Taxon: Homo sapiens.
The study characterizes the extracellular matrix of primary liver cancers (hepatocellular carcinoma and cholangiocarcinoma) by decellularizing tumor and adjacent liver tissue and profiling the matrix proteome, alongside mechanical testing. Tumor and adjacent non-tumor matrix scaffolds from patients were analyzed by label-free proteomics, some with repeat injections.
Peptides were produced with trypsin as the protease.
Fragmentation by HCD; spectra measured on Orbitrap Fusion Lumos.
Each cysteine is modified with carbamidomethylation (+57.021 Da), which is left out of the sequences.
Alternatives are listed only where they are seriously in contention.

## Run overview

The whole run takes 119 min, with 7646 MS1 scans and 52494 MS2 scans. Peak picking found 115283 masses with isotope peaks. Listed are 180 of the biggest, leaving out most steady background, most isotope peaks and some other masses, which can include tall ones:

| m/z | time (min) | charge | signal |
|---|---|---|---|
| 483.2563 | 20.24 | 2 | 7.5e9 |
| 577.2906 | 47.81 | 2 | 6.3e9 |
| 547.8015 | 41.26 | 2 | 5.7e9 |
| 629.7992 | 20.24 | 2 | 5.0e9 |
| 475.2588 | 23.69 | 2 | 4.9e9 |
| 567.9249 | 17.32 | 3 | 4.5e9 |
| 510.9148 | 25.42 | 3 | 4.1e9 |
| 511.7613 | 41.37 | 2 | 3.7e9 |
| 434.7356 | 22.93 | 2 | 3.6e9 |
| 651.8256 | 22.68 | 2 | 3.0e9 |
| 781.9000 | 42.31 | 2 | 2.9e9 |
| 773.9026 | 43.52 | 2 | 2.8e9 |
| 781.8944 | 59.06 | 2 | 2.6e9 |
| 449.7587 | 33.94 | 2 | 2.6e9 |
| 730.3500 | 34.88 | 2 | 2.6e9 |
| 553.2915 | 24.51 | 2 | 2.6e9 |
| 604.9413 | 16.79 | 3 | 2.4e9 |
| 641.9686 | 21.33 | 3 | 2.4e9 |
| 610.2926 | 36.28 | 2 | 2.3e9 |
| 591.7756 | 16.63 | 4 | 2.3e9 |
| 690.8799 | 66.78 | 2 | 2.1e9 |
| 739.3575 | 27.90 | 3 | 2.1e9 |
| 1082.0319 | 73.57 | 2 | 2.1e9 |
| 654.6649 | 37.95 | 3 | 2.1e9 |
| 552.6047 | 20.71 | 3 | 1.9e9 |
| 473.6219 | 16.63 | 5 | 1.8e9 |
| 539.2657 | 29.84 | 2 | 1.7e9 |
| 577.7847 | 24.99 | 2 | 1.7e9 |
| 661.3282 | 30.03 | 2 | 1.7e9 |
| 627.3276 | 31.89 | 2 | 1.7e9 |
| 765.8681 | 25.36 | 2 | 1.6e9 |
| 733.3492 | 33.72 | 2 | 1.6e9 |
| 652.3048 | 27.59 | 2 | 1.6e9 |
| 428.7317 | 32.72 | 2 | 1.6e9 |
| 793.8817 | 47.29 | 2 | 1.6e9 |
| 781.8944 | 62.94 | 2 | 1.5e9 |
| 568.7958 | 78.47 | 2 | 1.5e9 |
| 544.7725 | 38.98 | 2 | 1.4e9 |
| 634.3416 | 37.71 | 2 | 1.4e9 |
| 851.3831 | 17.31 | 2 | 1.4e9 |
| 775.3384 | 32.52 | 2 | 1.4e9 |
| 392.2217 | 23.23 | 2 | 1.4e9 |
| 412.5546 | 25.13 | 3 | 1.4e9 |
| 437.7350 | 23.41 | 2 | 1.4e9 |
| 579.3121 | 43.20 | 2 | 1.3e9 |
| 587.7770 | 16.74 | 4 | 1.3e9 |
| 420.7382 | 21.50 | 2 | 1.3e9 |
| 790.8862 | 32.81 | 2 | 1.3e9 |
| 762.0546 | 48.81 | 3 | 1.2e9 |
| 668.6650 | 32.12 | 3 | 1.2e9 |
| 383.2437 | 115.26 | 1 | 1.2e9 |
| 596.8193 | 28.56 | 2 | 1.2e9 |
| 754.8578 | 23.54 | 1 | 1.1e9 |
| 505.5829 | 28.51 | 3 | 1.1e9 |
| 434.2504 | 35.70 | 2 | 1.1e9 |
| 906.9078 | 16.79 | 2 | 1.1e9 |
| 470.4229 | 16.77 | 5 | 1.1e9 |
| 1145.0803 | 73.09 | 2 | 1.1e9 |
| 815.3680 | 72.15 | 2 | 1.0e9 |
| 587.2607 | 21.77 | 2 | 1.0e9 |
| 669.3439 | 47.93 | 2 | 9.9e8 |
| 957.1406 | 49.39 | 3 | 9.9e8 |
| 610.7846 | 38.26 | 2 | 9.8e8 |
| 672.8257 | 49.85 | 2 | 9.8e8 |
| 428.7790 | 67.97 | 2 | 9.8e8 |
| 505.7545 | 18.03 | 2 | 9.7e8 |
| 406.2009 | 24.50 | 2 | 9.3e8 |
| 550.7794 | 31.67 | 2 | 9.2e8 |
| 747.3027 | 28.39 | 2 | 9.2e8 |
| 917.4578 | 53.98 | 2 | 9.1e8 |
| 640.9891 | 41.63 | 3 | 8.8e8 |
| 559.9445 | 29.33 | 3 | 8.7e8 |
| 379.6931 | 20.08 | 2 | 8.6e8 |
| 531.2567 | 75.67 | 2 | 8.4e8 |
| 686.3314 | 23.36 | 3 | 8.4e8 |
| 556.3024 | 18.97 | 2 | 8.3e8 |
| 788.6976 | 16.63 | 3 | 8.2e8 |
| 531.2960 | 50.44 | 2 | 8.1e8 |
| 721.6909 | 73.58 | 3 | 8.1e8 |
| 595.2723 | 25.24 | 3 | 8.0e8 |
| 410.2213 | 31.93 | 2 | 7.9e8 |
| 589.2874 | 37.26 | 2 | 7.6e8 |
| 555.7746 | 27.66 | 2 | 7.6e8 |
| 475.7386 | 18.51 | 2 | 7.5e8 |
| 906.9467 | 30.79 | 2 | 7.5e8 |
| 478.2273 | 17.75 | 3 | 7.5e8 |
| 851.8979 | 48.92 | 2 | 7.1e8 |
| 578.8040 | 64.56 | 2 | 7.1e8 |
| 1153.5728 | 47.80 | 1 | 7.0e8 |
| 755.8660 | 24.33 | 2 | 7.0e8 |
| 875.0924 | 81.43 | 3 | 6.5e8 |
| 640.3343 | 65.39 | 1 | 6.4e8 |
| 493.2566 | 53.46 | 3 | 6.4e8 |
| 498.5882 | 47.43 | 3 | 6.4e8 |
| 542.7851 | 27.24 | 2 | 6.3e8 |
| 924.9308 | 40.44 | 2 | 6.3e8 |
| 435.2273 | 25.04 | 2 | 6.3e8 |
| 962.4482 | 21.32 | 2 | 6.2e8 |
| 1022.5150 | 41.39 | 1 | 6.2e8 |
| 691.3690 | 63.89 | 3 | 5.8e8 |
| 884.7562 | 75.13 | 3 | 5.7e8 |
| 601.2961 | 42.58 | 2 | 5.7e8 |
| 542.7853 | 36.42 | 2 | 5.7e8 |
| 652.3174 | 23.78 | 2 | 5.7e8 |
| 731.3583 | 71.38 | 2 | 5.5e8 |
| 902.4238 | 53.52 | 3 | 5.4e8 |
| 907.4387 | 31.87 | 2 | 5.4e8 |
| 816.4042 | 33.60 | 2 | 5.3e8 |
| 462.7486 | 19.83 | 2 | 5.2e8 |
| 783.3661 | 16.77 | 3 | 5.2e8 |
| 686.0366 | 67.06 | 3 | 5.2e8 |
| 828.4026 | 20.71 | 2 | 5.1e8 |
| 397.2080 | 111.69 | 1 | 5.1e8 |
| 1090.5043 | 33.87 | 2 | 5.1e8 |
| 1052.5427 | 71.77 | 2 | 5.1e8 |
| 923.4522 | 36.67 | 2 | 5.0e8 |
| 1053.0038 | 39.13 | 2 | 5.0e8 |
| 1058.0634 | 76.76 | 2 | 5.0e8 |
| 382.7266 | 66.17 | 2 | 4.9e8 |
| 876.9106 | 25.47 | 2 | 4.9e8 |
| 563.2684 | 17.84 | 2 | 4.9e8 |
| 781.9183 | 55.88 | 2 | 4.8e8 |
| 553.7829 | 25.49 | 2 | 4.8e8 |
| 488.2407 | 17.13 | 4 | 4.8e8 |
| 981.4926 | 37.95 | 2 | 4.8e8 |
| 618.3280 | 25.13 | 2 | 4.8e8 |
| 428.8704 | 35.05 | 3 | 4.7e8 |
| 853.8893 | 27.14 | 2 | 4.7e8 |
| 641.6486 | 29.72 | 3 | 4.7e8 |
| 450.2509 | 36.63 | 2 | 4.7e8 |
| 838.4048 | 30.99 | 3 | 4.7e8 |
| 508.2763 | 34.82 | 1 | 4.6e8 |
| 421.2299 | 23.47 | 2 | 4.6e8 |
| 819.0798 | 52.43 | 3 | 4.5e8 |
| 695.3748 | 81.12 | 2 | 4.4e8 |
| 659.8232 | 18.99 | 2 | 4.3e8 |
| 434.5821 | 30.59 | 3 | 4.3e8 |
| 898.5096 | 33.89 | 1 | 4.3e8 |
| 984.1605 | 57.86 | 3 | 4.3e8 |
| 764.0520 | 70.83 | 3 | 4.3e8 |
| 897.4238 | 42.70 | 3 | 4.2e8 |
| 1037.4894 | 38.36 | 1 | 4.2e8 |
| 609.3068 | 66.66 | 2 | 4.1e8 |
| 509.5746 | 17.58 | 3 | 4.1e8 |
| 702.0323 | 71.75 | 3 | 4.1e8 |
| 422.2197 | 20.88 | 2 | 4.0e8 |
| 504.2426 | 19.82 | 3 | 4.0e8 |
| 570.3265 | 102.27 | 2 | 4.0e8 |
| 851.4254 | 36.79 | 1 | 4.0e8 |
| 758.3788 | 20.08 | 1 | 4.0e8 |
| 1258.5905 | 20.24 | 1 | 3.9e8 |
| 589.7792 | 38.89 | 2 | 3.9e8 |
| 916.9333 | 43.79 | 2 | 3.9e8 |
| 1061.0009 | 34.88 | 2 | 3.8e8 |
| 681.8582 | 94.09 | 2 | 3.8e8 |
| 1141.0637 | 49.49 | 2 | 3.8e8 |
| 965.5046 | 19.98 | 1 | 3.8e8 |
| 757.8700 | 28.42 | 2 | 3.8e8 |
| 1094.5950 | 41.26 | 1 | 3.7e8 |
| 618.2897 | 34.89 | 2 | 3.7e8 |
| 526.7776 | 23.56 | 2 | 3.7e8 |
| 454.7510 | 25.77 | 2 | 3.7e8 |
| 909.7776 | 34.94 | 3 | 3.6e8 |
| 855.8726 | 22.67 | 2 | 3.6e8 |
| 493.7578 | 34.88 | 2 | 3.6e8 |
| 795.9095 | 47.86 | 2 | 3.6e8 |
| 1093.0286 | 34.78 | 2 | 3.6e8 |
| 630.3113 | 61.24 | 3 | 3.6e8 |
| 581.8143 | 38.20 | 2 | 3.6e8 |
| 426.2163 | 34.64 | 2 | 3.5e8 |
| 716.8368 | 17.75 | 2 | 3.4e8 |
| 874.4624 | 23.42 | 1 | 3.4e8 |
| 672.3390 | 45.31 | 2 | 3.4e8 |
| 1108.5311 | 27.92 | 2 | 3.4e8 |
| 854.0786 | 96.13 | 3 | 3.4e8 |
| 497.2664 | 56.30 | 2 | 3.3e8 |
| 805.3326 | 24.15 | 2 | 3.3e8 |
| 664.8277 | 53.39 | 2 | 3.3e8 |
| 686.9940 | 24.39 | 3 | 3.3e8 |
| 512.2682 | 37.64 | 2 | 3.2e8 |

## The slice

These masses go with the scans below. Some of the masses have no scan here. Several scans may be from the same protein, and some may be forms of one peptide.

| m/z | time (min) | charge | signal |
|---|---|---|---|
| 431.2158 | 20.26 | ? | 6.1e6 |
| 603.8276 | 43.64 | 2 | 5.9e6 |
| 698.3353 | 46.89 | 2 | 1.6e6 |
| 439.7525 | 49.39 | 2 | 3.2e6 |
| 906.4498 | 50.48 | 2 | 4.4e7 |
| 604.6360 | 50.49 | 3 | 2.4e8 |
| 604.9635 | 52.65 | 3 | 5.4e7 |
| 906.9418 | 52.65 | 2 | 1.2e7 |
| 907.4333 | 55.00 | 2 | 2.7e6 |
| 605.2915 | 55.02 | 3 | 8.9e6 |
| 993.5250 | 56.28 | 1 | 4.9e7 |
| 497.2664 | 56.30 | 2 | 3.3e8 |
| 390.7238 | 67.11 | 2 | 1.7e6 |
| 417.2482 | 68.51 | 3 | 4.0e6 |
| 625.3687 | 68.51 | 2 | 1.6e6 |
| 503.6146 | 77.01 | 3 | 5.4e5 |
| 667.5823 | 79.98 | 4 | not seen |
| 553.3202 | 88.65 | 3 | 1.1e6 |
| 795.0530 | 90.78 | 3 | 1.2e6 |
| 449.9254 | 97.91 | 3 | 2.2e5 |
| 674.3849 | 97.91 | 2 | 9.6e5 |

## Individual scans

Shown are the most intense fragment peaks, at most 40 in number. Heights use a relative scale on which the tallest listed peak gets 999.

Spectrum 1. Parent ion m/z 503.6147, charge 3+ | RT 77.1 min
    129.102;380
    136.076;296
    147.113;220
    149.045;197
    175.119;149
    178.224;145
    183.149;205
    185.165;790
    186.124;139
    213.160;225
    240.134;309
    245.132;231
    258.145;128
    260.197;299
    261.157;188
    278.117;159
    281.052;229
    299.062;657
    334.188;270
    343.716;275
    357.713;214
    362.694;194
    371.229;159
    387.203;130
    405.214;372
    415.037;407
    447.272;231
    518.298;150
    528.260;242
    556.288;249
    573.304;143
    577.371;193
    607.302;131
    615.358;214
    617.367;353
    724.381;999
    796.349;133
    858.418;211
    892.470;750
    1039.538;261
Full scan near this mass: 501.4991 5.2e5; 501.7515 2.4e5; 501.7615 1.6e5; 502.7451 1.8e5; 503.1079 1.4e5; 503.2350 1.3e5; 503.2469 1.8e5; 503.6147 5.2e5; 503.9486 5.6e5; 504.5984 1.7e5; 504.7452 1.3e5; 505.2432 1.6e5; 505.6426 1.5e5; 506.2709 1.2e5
Fragment ions: 278.117 = y2 +CV; 528.260 = y4 +HI; 724.381 = y6 +PV; 362.694 = y6++; 892.470 = y8 +PA; 1039.538 = y9 +F; 213.160 = b2 +VI; 617.367 = b5 +EKF; 357.713 = b6++ +P; 185.165 = a2; 334.188 = internal-PVH; 371.229 = internal-IEK; 387.203 = internal-EKF-H2O; 405.214 = internal-EKF; 447.272 = internal-PVHI; 518.298 = internal-IEKF; 607.302 = internal-PVHIC; 615.358 = internal-PAPVHI
Potential peptides:
1. VIEKFPAPVHICV (confident, 99%)
Protein: Serum amyloid P-component (APCS, P02743)

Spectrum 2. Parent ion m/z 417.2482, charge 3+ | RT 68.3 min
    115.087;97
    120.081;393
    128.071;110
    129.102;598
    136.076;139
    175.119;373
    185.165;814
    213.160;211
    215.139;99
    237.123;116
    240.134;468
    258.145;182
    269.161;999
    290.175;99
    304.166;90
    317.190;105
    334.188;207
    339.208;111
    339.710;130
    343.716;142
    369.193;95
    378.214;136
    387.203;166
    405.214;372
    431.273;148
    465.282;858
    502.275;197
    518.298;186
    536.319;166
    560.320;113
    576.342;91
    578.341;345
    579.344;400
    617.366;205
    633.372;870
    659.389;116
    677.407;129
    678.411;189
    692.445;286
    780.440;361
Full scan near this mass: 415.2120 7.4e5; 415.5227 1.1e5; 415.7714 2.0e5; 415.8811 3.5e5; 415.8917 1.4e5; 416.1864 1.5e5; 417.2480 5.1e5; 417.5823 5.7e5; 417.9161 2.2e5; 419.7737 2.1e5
Relative to scan 1, this peptide measures about 259.10 Da lighter. The peaks in common include that scan's b2 and b5. Moved by the same mass: that scan's y4 to 269.161 (y2 here), y6 to 465.282 (y4 here), y8 to 633.372 (y6 here), y9 to 780.440 (y7 here).
Fragment ions: 269.161 = y2 +HI; 465.282 = y4 +PV; 536.319 = y5 +A; 633.372 = y6 +P; 317.190 = y6++; 780.440 = y7 +F; 213.160 = b2 +VI; 617.366 = b5 +EKF; 185.165 = a2; 240.134 = internal-EK-H2O; 258.145 = internal-EK; 334.188 = internal-PVH; 387.203 = internal-EKF-H2O; 405.214 = internal-EKF; 502.275 = internal-PAPVH; 518.298 = internal-IEKF; 120.081 = imm F
Potential peptides:
1. VIEKFPAPVHI (confident, 99%)
Protein: Serum amyloid P-component (APCS, P02743)

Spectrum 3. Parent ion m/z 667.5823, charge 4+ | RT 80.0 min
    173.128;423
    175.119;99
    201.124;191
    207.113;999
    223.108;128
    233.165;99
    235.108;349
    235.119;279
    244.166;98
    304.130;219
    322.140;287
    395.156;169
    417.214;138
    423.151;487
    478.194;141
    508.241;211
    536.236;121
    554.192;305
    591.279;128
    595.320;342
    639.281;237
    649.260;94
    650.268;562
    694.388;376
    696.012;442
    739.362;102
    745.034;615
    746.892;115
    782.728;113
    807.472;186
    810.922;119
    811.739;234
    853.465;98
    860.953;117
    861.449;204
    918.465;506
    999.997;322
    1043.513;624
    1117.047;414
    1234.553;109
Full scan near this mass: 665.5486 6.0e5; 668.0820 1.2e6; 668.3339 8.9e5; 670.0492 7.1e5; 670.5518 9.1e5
Fragment ions: 175.119 = y1 +R; 595.320 = y4 +YKE; 694.388 = y5 +V; 807.472 = y6 +L; 746.892 = y12++; 810.922 = y13++ +Q; 861.449 = y14++ +T; 918.465 = y15++ +N; 999.997 = y16++ +Y; 1043.513 = y17++ +S; 696.012 = y17+++; 1117.047 = y18++ +F; 745.034 = y18+++; 782.728 = y19+++ +L; 811.739 = y20+++ +S; 235.108 = b2 +AY; 322.140 = b3 +S; 304.130 = b3-H2O; 417.214 = b4-H2O; 207.113 = a2; 173.128 = internal-SL-CO; 201.124 = internal-SL
Potential peptides:
1. AYSLFSYNTQGRDN[+0.9840]ELLVYKER (probable, 85%)
Protein: Serum amyloid P-component (APCS, P02743)

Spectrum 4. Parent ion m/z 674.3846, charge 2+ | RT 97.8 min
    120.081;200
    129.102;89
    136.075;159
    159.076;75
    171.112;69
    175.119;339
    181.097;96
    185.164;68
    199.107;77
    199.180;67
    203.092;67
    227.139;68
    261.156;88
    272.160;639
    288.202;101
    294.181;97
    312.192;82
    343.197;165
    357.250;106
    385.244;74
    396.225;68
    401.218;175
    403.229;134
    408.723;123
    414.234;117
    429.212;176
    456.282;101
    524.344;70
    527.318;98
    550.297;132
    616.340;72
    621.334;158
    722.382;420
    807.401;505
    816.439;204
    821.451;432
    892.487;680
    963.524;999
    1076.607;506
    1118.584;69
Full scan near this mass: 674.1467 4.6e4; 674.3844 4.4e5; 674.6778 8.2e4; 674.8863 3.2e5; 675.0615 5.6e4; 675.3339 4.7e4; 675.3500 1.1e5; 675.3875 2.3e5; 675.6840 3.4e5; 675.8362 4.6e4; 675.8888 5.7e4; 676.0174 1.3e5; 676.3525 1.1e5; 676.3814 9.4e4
Fragment ions: 261.156 = y2 +NK; 403.229 = y4 +AA; 550.297 = y5 +F; 621.334 = y6 +A; 722.382 = y7 +T; 821.451 = y8 +V; 892.487 = y9 +A; 963.524 = y10 +A; 1076.607 = y11 +I; 159.076 = b2 +TG; 272.160 = b3 +I; 385.244 = b4 +I; 456.282 = b5 +A; 527.318 = b6 +A; 129.102 = y1-H2O; 357.250 = a4; 171.112 = internal-GI; 343.197 = internal-AAVT; 120.081 = imm F
Potential peptides:
1. TGIIAAVTAFAANK (confident, 99%)
Protein: Aldehyde oxidase (AOX1, Q06278)

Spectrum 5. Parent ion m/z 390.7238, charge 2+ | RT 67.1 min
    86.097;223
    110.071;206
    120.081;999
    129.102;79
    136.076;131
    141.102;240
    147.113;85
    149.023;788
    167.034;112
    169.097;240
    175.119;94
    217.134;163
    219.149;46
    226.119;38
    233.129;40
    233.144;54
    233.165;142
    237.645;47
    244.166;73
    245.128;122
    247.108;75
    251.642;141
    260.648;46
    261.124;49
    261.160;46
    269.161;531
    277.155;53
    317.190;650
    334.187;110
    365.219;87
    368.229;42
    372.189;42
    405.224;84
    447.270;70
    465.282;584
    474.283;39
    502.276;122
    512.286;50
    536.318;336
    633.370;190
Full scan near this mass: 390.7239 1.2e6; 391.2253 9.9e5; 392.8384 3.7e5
Compared with scan 2, this peptide measures about 469.29 Da lighter. The peaks in common include scan 2's y2, y4, y5, y6 and y6++.
Fragment ions: 269.161 = y2 +HI; 368.229 = y3 +V; 465.282 = y4 +P; 233.144 = y4++; 536.318 = y5 +A; 633.370 = y6 +P; 317.190 = y6++; 245.128 = b2 +FP; 512.286 = b5 +APV; 447.270 = y4-H2O; 217.134 = a2; 141.102 = internal-PA-CO; 169.097 = internal-PA; 334.187 = internal-PVH; 365.219 = internal-PAPV; 405.224 = internal-APVH; 502.276 = internal-PAPVH; 86.097 = imm L/I; 110.071 = imm H; 120.081 = imm F
Potential peptides:
1. FPAPVHI (confident, 98%)
Protein: Serum amyloid P-component (APCS, P02743)

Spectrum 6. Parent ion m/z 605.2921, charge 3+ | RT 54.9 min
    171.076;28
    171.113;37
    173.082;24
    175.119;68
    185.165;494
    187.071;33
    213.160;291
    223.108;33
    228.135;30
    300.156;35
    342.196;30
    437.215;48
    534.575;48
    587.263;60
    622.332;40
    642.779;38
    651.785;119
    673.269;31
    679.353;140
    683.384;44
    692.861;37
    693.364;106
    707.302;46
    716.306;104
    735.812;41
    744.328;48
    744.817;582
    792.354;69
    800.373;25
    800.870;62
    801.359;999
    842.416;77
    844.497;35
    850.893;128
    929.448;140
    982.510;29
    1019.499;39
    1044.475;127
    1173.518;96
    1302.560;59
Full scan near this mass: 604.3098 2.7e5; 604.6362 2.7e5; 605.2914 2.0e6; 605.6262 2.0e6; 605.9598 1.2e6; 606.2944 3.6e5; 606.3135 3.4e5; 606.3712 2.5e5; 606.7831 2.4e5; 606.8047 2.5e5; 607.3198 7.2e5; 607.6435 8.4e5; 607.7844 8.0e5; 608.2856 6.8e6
Fragment ions: 175.119 = y1 +R; 437.215 = y3 +FD; 622.332 = y5 +GK; 679.353 = y6 +G; 842.416 = y7 +Y; 929.448 = y8 +S; 1044.475 = y9 +D; 1173.518 = y10 +Q[+0.9840]; 587.263 = y10++; 1302.560 = y11 +E; 651.785 = y11++; 716.306 = y12++ +Q[+0.9840]; 744.817 = y13++ +G; 801.359 = y14++ +L; 534.575 = y14+++; 850.893 = y15++ +V; 213.160 = b2 +IV; 642.779 = y11-H2O++; 707.302 = y12-H2O++; 735.812 = y13-H2O++; 792.354 = y14-H2O++; 185.165 = a2; 171.113 = internal-LG; 187.071 = internal-GQ[+0.9840]; 300.156 = internal-LGQ[+0.9840]
Potential peptides:
1. IVLGQ[+0.9840]EQ[+0.9840]DSYGGKFDR (confident, 99%)
Protein: Serum amyloid P-component (APCS, P02743)

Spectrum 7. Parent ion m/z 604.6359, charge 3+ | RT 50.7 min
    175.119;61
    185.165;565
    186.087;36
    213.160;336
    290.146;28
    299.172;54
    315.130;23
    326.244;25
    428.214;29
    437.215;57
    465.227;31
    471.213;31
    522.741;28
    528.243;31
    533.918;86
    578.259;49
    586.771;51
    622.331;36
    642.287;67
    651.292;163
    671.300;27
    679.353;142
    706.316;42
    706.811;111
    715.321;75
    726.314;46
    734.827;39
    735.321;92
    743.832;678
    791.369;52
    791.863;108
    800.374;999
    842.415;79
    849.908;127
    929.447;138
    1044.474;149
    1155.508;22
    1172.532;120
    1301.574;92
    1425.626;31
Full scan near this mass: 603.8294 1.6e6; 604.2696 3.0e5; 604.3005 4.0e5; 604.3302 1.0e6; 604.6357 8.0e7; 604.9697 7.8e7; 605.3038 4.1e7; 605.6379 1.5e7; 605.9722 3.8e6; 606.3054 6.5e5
Relative to scan 6, the neutral mass is about 1.97 Da lighter. The peaks in common include that scan's b2, y1, y3, y5, y6, y7, y8 and y9. Moved by the same mass, divided by the ion's charge: that scan's y12++ to 715.321, y13++ to 743.832, y14++ to 800.374, y14+++ to 533.918, y15++ to 849.908.
Fragment ions: 175.119 = y1 +R; 290.146 = y2 +D; 437.215 = y3 +F; 622.331 = y5 +GK; 679.353 = y6 +G; 842.415 = y7 +Y; 929.447 = y8 +S; 465.227 = y8++; 1044.474 = y9 +D; 522.741 = y9++; 1172.532 = y10 +Q; 586.771 = y10++; 1301.574 = y11 +E; 651.292 = y11++; 715.321 = y12++ +Q; 743.832 = y13++ +G; 800.374 = y14++ +L; 533.918 = y14+++; 849.908 = y15++ +V; 213.160 = b2 +IV; 326.244 = b3 +L; 1155.508 = y10-NH3; 578.259 = y10-NH3++; 642.287 = y11-H2O++; 706.316 = y12-H2O++; 706.811 = y12-NH3++; 734.827 = y13-H2O++; 735.321 = y13-NH3++; 791.369 = y14-H2O++; 791.863 = y14-NH3++; 185.165 = a2; 186.087 = internal-GQ; 299.172 = internal-LGQ; 315.130 = internal-GQE; 428.214 = internal-LGQE
Potential peptides:
1. IVLGQEQDSYGGKFDR (confident, 99%)
Protein: Serum amyloid P-component (APCS, P02743)

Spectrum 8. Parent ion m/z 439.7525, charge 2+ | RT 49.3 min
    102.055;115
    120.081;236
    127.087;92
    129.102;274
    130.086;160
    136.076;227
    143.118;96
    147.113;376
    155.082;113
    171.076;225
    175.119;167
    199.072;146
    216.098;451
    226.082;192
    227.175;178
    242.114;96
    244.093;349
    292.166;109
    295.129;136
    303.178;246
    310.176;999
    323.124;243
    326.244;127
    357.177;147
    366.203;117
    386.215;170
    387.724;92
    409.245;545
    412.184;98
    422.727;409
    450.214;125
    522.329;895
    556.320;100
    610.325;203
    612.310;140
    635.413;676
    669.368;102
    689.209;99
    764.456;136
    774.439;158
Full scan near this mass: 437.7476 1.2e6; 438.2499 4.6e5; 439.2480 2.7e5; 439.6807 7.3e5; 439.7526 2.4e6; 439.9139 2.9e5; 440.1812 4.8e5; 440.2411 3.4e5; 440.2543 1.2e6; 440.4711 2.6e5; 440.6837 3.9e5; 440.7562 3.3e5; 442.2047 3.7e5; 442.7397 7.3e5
Fragment ions: 147.113 = y1 +K; 310.176 = y2 +Y; 409.245 = y3 +V; 522.329 = y4 +L; 635.413 = y5 +L; 764.456 = y6 +E; 244.093 = b2 +NE; 357.177 = b3 +L; 129.102 = y1-H2O; 130.086 = y1-NH3; 292.166 = y2-H2O; 226.082 = b2-H2O; 216.098 = a2; 227.175 = internal-LL; 326.244 = internal-LLV; 102.055 = imm E; 136.076 = imm Y
Potential peptides:
1. NELLVYK (confident, 99%)
Protein: Serum amyloid P-component (APCS, P02743)

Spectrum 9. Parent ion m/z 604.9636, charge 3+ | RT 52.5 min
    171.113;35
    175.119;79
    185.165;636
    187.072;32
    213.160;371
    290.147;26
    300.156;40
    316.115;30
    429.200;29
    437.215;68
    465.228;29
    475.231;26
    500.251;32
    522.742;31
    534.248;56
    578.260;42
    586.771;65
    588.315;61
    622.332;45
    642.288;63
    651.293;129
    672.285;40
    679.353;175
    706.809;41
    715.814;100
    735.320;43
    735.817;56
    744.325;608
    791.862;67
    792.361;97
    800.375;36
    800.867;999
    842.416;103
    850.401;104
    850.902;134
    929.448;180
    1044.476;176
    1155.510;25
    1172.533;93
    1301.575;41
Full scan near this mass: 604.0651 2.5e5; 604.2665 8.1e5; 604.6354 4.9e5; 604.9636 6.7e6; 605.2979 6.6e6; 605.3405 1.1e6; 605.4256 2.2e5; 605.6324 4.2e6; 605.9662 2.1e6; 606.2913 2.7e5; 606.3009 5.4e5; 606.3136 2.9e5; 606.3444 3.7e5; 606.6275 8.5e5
Relative to scan 6, this peptide measures about 0.99 Da lighter. Recurring here: that scan's b2, y1, y3, y5, y6, y7, y8 and y9. Shifted by that mass, divided by the ion's charge: that scan's y10 to 1172.533, y10++ to 586.771, y11 to 1301.575, y11++ to 651.293, y12++ to 715.814.
Fragment ions: 175.119 = y1 +R; 290.147 = y2 +D; 437.215 = y3 +F; 622.332 = y5 +GK; 679.353 = y6 +G; 842.416 = y7 +Y; 929.448 = y8 +S; 465.228 = y8++; 1044.476 = y9 +D; 522.742 = y9++; 1172.533 = y10 +Q; 586.771 = y10++; 1301.575 = y11 +E; 651.293 = y11++; 715.814 = y12++ +Q[+0.9840]; 744.325 = y13++ +G; 800.867 = y14++ +L; 534.248 = y14+++; 850.401 = y15++ +V; 213.160 = b2 +IV; 1155.510 = y10-NH3; 578.260 = y10-NH3++; 642.288 = y11-H2O++; 706.809 = y12-H2O++; 735.320 = y13-H2O++; 735.817 = y13-NH3++; 791.862 = y14-H2O++; 792.361 = y14-NH3++; 185.165 = a2; 171.113 = internal-LG; 187.072 = internal-GQ[+0.9840]; 300.156 = internal-LGQ[+0.9840]; 316.115 = internal-GQ[+0.9840]E; 429.200 = internal-LGQ[+0.9840]E; 850.902 = y15++ isotope
Potential peptides:
1. IVLGQ[+0.9840]EQDSYGGKFDR (confident, 99%)
Protein: Serum amyloid P-component (APCS, P02743)

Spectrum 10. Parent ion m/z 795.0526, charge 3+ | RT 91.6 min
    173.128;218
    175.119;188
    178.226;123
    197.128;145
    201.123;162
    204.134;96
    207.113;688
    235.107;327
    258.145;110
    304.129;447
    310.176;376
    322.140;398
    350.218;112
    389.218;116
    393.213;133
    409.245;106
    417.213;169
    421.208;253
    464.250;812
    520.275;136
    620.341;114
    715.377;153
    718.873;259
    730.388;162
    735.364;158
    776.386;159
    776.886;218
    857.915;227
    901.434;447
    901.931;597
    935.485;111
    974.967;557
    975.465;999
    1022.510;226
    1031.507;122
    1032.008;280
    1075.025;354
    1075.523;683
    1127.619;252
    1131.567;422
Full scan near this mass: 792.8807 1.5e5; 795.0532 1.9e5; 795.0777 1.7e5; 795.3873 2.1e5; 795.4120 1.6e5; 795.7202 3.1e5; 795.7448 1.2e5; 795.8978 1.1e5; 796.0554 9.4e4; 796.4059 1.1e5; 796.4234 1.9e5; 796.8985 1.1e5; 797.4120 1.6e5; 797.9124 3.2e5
Compared with scan 3, the neutral mass is about 284.16 Da lighter. Recurring here: that scan's b2 and b3. Moved by the same mass, divided by the ion's charge: that scan's y15++ to 776.386 (y13++ here), y16++ to 857.915 (y14++ here), y17++ to 901.434 (y15++ here), y18++ to 974.967 (y16++ here).
Fragment ions: 310.176 = y2 +YK; 409.245 = y3 +V; 718.873 = y12++; 776.386 = y13++ +N[+0.9840]; 857.915 = y14++ +Y; 901.434 = y15++ +S; 974.967 = y16++ +F; 1031.507 = y17++ +L; 1075.025 = y18++ +S; 235.107 = b2 +AY; 322.140 = b3 +S; 1022.510 = y17-H2O++; 304.129 = b3-H2O; 417.213 = b4-H2O; 207.113 = a2; 173.128 = internal-SL-CO; 201.123 = internal-SL; 776.886 = y13++ isotope; 901.931 = y15++ isotope; 975.465 = y16++ isotope; 1032.008 = y17++ isotope; 1075.523 = y18++ isotope
Potential peptides:
1. AYSLFSYN[+0.9840]TQGRDN[+0.9840]ELLVYK (possible, 55%)
2. AYSLFSYN[+0.9840]TQ[+0.9840]GRDNELLVYK (unlikely, 35%)
Protein: Serum amyloid P-component (APCS, P02743)

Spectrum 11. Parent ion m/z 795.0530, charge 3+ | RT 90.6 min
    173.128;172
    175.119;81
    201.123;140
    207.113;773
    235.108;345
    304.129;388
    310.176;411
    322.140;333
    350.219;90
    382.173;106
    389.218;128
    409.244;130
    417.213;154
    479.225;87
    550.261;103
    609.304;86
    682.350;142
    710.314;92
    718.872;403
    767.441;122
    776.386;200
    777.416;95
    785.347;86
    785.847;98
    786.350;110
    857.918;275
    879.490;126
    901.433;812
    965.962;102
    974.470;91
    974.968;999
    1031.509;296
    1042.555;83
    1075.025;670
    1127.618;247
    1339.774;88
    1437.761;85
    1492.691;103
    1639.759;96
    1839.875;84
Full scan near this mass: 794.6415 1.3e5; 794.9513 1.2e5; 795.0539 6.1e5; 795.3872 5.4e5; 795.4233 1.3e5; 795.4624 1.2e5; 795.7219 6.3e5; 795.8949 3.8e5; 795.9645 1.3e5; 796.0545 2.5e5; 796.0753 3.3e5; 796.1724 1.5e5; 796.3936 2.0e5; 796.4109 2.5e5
Relative to scan 3, this peptide measures about 284.16 Da lighter. The peaks in common include that scan's b2 and b3. Shifted by that mass, divided by the ion's charge: scan 3's y15++ to 776.386 (y13++ here), y16++ to 857.918 (y14++ here), y17++ to 901.433 (y15++ here), y18++ to 974.968 (y16++ here).
Fragment ions: 310.176 = y2 +YK; 409.244 = y3 +V; 879.490 = y7; 718.872 = y12++; 776.386 = y13++ +N[+0.9840]; 857.918 = y14++ +Y; 901.433 = y15++ +S; 974.968 = y16++ +F; 1031.509 = y17++ +L; 1075.025 = y18++ +S; 235.108 = b2 +AY; 322.140 = b3 +S; 965.962 = y16-H2O++; 304.129 = b3-H2O; 417.213 = b4-H2O; 207.113 = a2; 173.128 = internal-SL-CO; 201.123 = internal-SL
Potential peptides:
1. AYSLFSYN[+0.9840]TQGRDN[+0.9840]ELLVYK (likely, 80%)
2. AYSLFSYN[+0.9840]TQ[+0.9840]GRDNELLVYK (unlikely, 15%)
Protein: Serum amyloid P-component (APCS, P02743)

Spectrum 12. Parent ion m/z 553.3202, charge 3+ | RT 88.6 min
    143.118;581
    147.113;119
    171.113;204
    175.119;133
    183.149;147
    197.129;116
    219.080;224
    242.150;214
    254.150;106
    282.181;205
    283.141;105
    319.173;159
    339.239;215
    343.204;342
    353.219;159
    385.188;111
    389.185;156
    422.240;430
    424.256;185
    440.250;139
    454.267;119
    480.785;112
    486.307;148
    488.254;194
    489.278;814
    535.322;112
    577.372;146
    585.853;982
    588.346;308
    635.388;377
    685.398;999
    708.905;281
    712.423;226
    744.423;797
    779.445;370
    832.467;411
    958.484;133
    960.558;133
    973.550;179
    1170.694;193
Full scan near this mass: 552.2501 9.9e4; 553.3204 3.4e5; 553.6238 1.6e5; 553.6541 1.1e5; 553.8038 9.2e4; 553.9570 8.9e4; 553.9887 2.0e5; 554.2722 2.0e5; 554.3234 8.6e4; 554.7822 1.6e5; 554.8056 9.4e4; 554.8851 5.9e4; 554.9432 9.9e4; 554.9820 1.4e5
Fragment ions: 175.119 = y1 +R; 319.173 = y3 +GS; 489.278 = y5 +GL; 588.346 = y6 +V; 685.398 = y7 +P; 343.204 = y7++; 832.467 = y8 +F; 960.558 = y9 +K; 480.785 = y9++; 1170.694 = y11 +PL; 585.853 = y11++; 635.388 = y12++ +V; 708.905 = y13++ +M[+15.9949]; 744.423 = y14++ +A; 171.113 = b2 +GL; 242.150 = b3 +A; 389.185 = b4 +M[+15.9949]; 488.254 = b5 +V; 973.550 = b9; 712.423 = y14-CH4SO++; 424.256 = b5-CH4SO; 143.118 = a2; 197.129 = internal-VP; 219.080 = internal-AM[+15.9949]; 254.150 = internal-PVG; 339.239 = internal-PLK; 486.307 = internal-PLKF
Potential peptides:
1. GLAM[+15.9949]VPLKFPVGLGSR (confident, 99%)
Protein: Aldehyde oxidase (AOX1, Q06278)

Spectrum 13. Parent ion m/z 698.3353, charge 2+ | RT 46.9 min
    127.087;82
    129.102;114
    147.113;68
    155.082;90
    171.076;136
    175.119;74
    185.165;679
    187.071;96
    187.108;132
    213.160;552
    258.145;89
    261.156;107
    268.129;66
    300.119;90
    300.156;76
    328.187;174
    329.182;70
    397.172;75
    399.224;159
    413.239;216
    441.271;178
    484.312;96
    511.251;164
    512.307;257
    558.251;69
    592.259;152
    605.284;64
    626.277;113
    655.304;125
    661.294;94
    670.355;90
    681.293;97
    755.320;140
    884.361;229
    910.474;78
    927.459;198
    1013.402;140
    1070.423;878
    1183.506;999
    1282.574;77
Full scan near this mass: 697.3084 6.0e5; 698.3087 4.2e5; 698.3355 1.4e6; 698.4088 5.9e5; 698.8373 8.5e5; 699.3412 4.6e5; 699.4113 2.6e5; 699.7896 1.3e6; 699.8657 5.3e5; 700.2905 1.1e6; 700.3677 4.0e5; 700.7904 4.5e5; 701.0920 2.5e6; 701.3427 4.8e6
Compared with scan 9, the neutral mass is about 417.21 Da lighter. Shared peaks include that scan's b2. Shifted by that mass, divided by the ion's charge: scan 9's y10 to 755.320 (y7 here), y11 to 884.361 (y8 here), y14++ to 592.259 (y11++ here).
Fragment ions: 147.113 = y1 +K; 261.156 = y3 +GG; 511.251 = y5 +SY; 626.277 = y6 +D; 755.320 = y7 +Q[+0.9840]; 884.361 = y8 +E; 1013.402 = y9 +Q[+0.9840]; 1070.423 = y10 +G; 1183.506 = y11 +L; 592.259 = y11++; 1282.574 = y12 +V; 213.160 = b2 +IV; 512.307 = b5 +LGQ[+0.9840]; 129.102 = y1-H2O; 187.108 = y2-NH3; 185.165 = a2; 484.312 = a5; 187.071 = internal-GQ[+0.9840]; 300.156 = internal-LGQ[+0.9840]; 399.224 = internal-VLGQ[+0.9840]
Potential peptides:
1. IVLGQ[+0.9840]EQ[+0.9840]DSYGGK (confident, 99%)
Protein: Serum amyloid P-component (APCS, P02743)

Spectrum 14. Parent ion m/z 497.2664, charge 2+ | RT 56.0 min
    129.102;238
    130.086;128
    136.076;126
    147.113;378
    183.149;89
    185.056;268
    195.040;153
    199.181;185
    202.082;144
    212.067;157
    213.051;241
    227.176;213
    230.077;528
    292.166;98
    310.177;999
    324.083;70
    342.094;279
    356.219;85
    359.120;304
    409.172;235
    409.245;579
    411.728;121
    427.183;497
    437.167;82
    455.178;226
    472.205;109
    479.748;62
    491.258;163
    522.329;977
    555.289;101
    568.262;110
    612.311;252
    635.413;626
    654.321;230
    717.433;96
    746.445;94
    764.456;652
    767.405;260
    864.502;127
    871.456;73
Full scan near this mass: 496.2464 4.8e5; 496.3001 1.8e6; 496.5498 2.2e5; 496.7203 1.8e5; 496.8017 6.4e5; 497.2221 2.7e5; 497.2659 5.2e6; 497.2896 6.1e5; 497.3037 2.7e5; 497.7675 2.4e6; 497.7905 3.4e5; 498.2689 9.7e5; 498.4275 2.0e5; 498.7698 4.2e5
Against scan 8, this peptide measures about 115.03 Da heavier. The peaks in common include scan 8's y1, y2, y3, y4, y5 and y6. Shifted by that mass: that scan's b2 to 359.120 (b3 here), b3 to 472.205 (b4 here).
Fragment ions: 147.113 = y1 +K; 310.177 = y2 +Y; 409.245 = y3 +V; 522.329 = y4 +L; 635.413 = y5 +L; 764.456 = y6 +E; 230.077 = b2 +DN; 359.120 = b3 +E; 472.205 = b4 +L; 129.102 = y1-H2O; 130.086 = y1-NH3; 292.166 = y2-H2O; 746.445 = y6-H2O; 212.067 = b2-H2O; 213.051 = b2-NH3; 342.094 = b3-NH3; 455.178 = b4-NH3; 568.262 = b5-NH3; 202.082 = a2; 199.181 = internal-LL-CO; 227.176 = internal-LL; 356.219 = internal-ELL; 136.076 = imm Y
Potential peptides:
1. DNELLVYK (confident, 99%)
Protein: Serum amyloid P-component (APCS, P02743)

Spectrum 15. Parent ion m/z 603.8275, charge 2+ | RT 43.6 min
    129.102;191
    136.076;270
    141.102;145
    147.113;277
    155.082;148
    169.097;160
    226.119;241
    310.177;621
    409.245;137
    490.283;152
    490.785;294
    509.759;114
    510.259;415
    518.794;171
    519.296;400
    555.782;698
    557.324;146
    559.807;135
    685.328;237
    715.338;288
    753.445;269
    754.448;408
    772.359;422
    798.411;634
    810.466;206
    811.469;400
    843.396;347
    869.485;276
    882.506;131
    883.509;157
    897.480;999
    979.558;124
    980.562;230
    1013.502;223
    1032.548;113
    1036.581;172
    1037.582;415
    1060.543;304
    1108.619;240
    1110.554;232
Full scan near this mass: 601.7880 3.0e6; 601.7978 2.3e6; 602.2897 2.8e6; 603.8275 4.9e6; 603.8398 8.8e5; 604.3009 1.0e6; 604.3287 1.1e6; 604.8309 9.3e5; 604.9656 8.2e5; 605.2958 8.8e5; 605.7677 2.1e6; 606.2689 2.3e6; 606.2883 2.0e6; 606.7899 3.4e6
Against scan 14, this peptide measures about 213.12 Da heavier. The peaks in common include that scan's y1, y2 and y3. Shifted by that mass: that scan's b4 to 685.328 (b6 here).
Fragment ions: 147.113 = y1 +K; 310.177 = y2 +Y; 409.245 = y3 +V; 685.328 = b6; 798.411 = b7 +L; 897.480 = b8 +V; 1060.543 = b9 +Y; 129.102 = y1-H2O; 869.485 = a8; 1032.548 = a9; 136.076 = imm Y
Potential peptides:
1. GRDNELLVYK (likely, 75%)
Protein: Serum amyloid P-component (APCS, P02743), if the peptide is right

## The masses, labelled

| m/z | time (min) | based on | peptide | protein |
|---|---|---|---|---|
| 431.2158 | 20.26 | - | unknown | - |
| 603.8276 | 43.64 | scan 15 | GRDNELLVYK (uncertain) | APCS, if the peptide is right |
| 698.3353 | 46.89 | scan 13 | IVLGQ[+0.9840]EQ[+0.9840]DSYGGK | APCS |
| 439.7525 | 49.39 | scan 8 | NELLVYK | APCS |
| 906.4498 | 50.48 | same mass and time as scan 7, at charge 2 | IVLGQEQDSYGGKFDR | APCS |
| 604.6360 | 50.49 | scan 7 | IVLGQEQDSYGGKFDR | APCS |
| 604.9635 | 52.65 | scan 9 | IVLGQ[+0.9840]EQDSYGGKFDR | APCS |
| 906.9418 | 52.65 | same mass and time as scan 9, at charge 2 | IVLGQ[+0.9840]EQDSYGGKFDR | APCS |
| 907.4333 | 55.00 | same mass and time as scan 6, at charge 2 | IVLGQ[+0.9840]EQ[+0.9840]DSYGGKFDR | APCS |
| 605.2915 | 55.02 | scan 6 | IVLGQ[+0.9840]EQ[+0.9840]DSYGGKFDR | APCS |
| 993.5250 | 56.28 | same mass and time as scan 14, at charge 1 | DNELLVYK | APCS |
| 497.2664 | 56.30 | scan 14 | DNELLVYK | APCS |
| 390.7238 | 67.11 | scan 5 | FPAPVHI | APCS |
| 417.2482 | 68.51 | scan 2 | VIEKFPAPVHI | APCS |
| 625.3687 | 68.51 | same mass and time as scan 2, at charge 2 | VIEKFPAPVHI | APCS |
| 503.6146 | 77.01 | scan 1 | VIEKFPAPVHICV | APCS |
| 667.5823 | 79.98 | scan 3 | AYSLFSYNTQGRDN[+0.9840]ELLVYKER | APCS |
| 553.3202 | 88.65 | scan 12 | GLAM[+15.9949]VPLKFPVGLGSR | AOX1 |
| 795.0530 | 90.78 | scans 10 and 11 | AYSLFSYN[+0.9840]TQGRDN[+0.9840]ELLVYK (site uncertain) | APCS |
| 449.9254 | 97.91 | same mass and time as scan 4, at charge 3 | TGIIAAVTAFAANK | AOX1 |
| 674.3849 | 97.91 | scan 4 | TGIIAAVTAFAANK | AOX1 |

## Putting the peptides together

- Scans 1, 2, 3, 5, 6, 7, 8, 9, 10, 11, 13 and 14: 9 peptides of Serum amyloid P-component (APCS, P02743). These scans cover residues 65-86, 103-115 and 150-165 of its 223 residues. Scan 15 may belong here too.
- Scans 4 and 12: 2 peptides of Aldehyde oxidase (AOX1, Q06278). These scans cover residues 814-827 and 1006-1021 of its 1338 residues.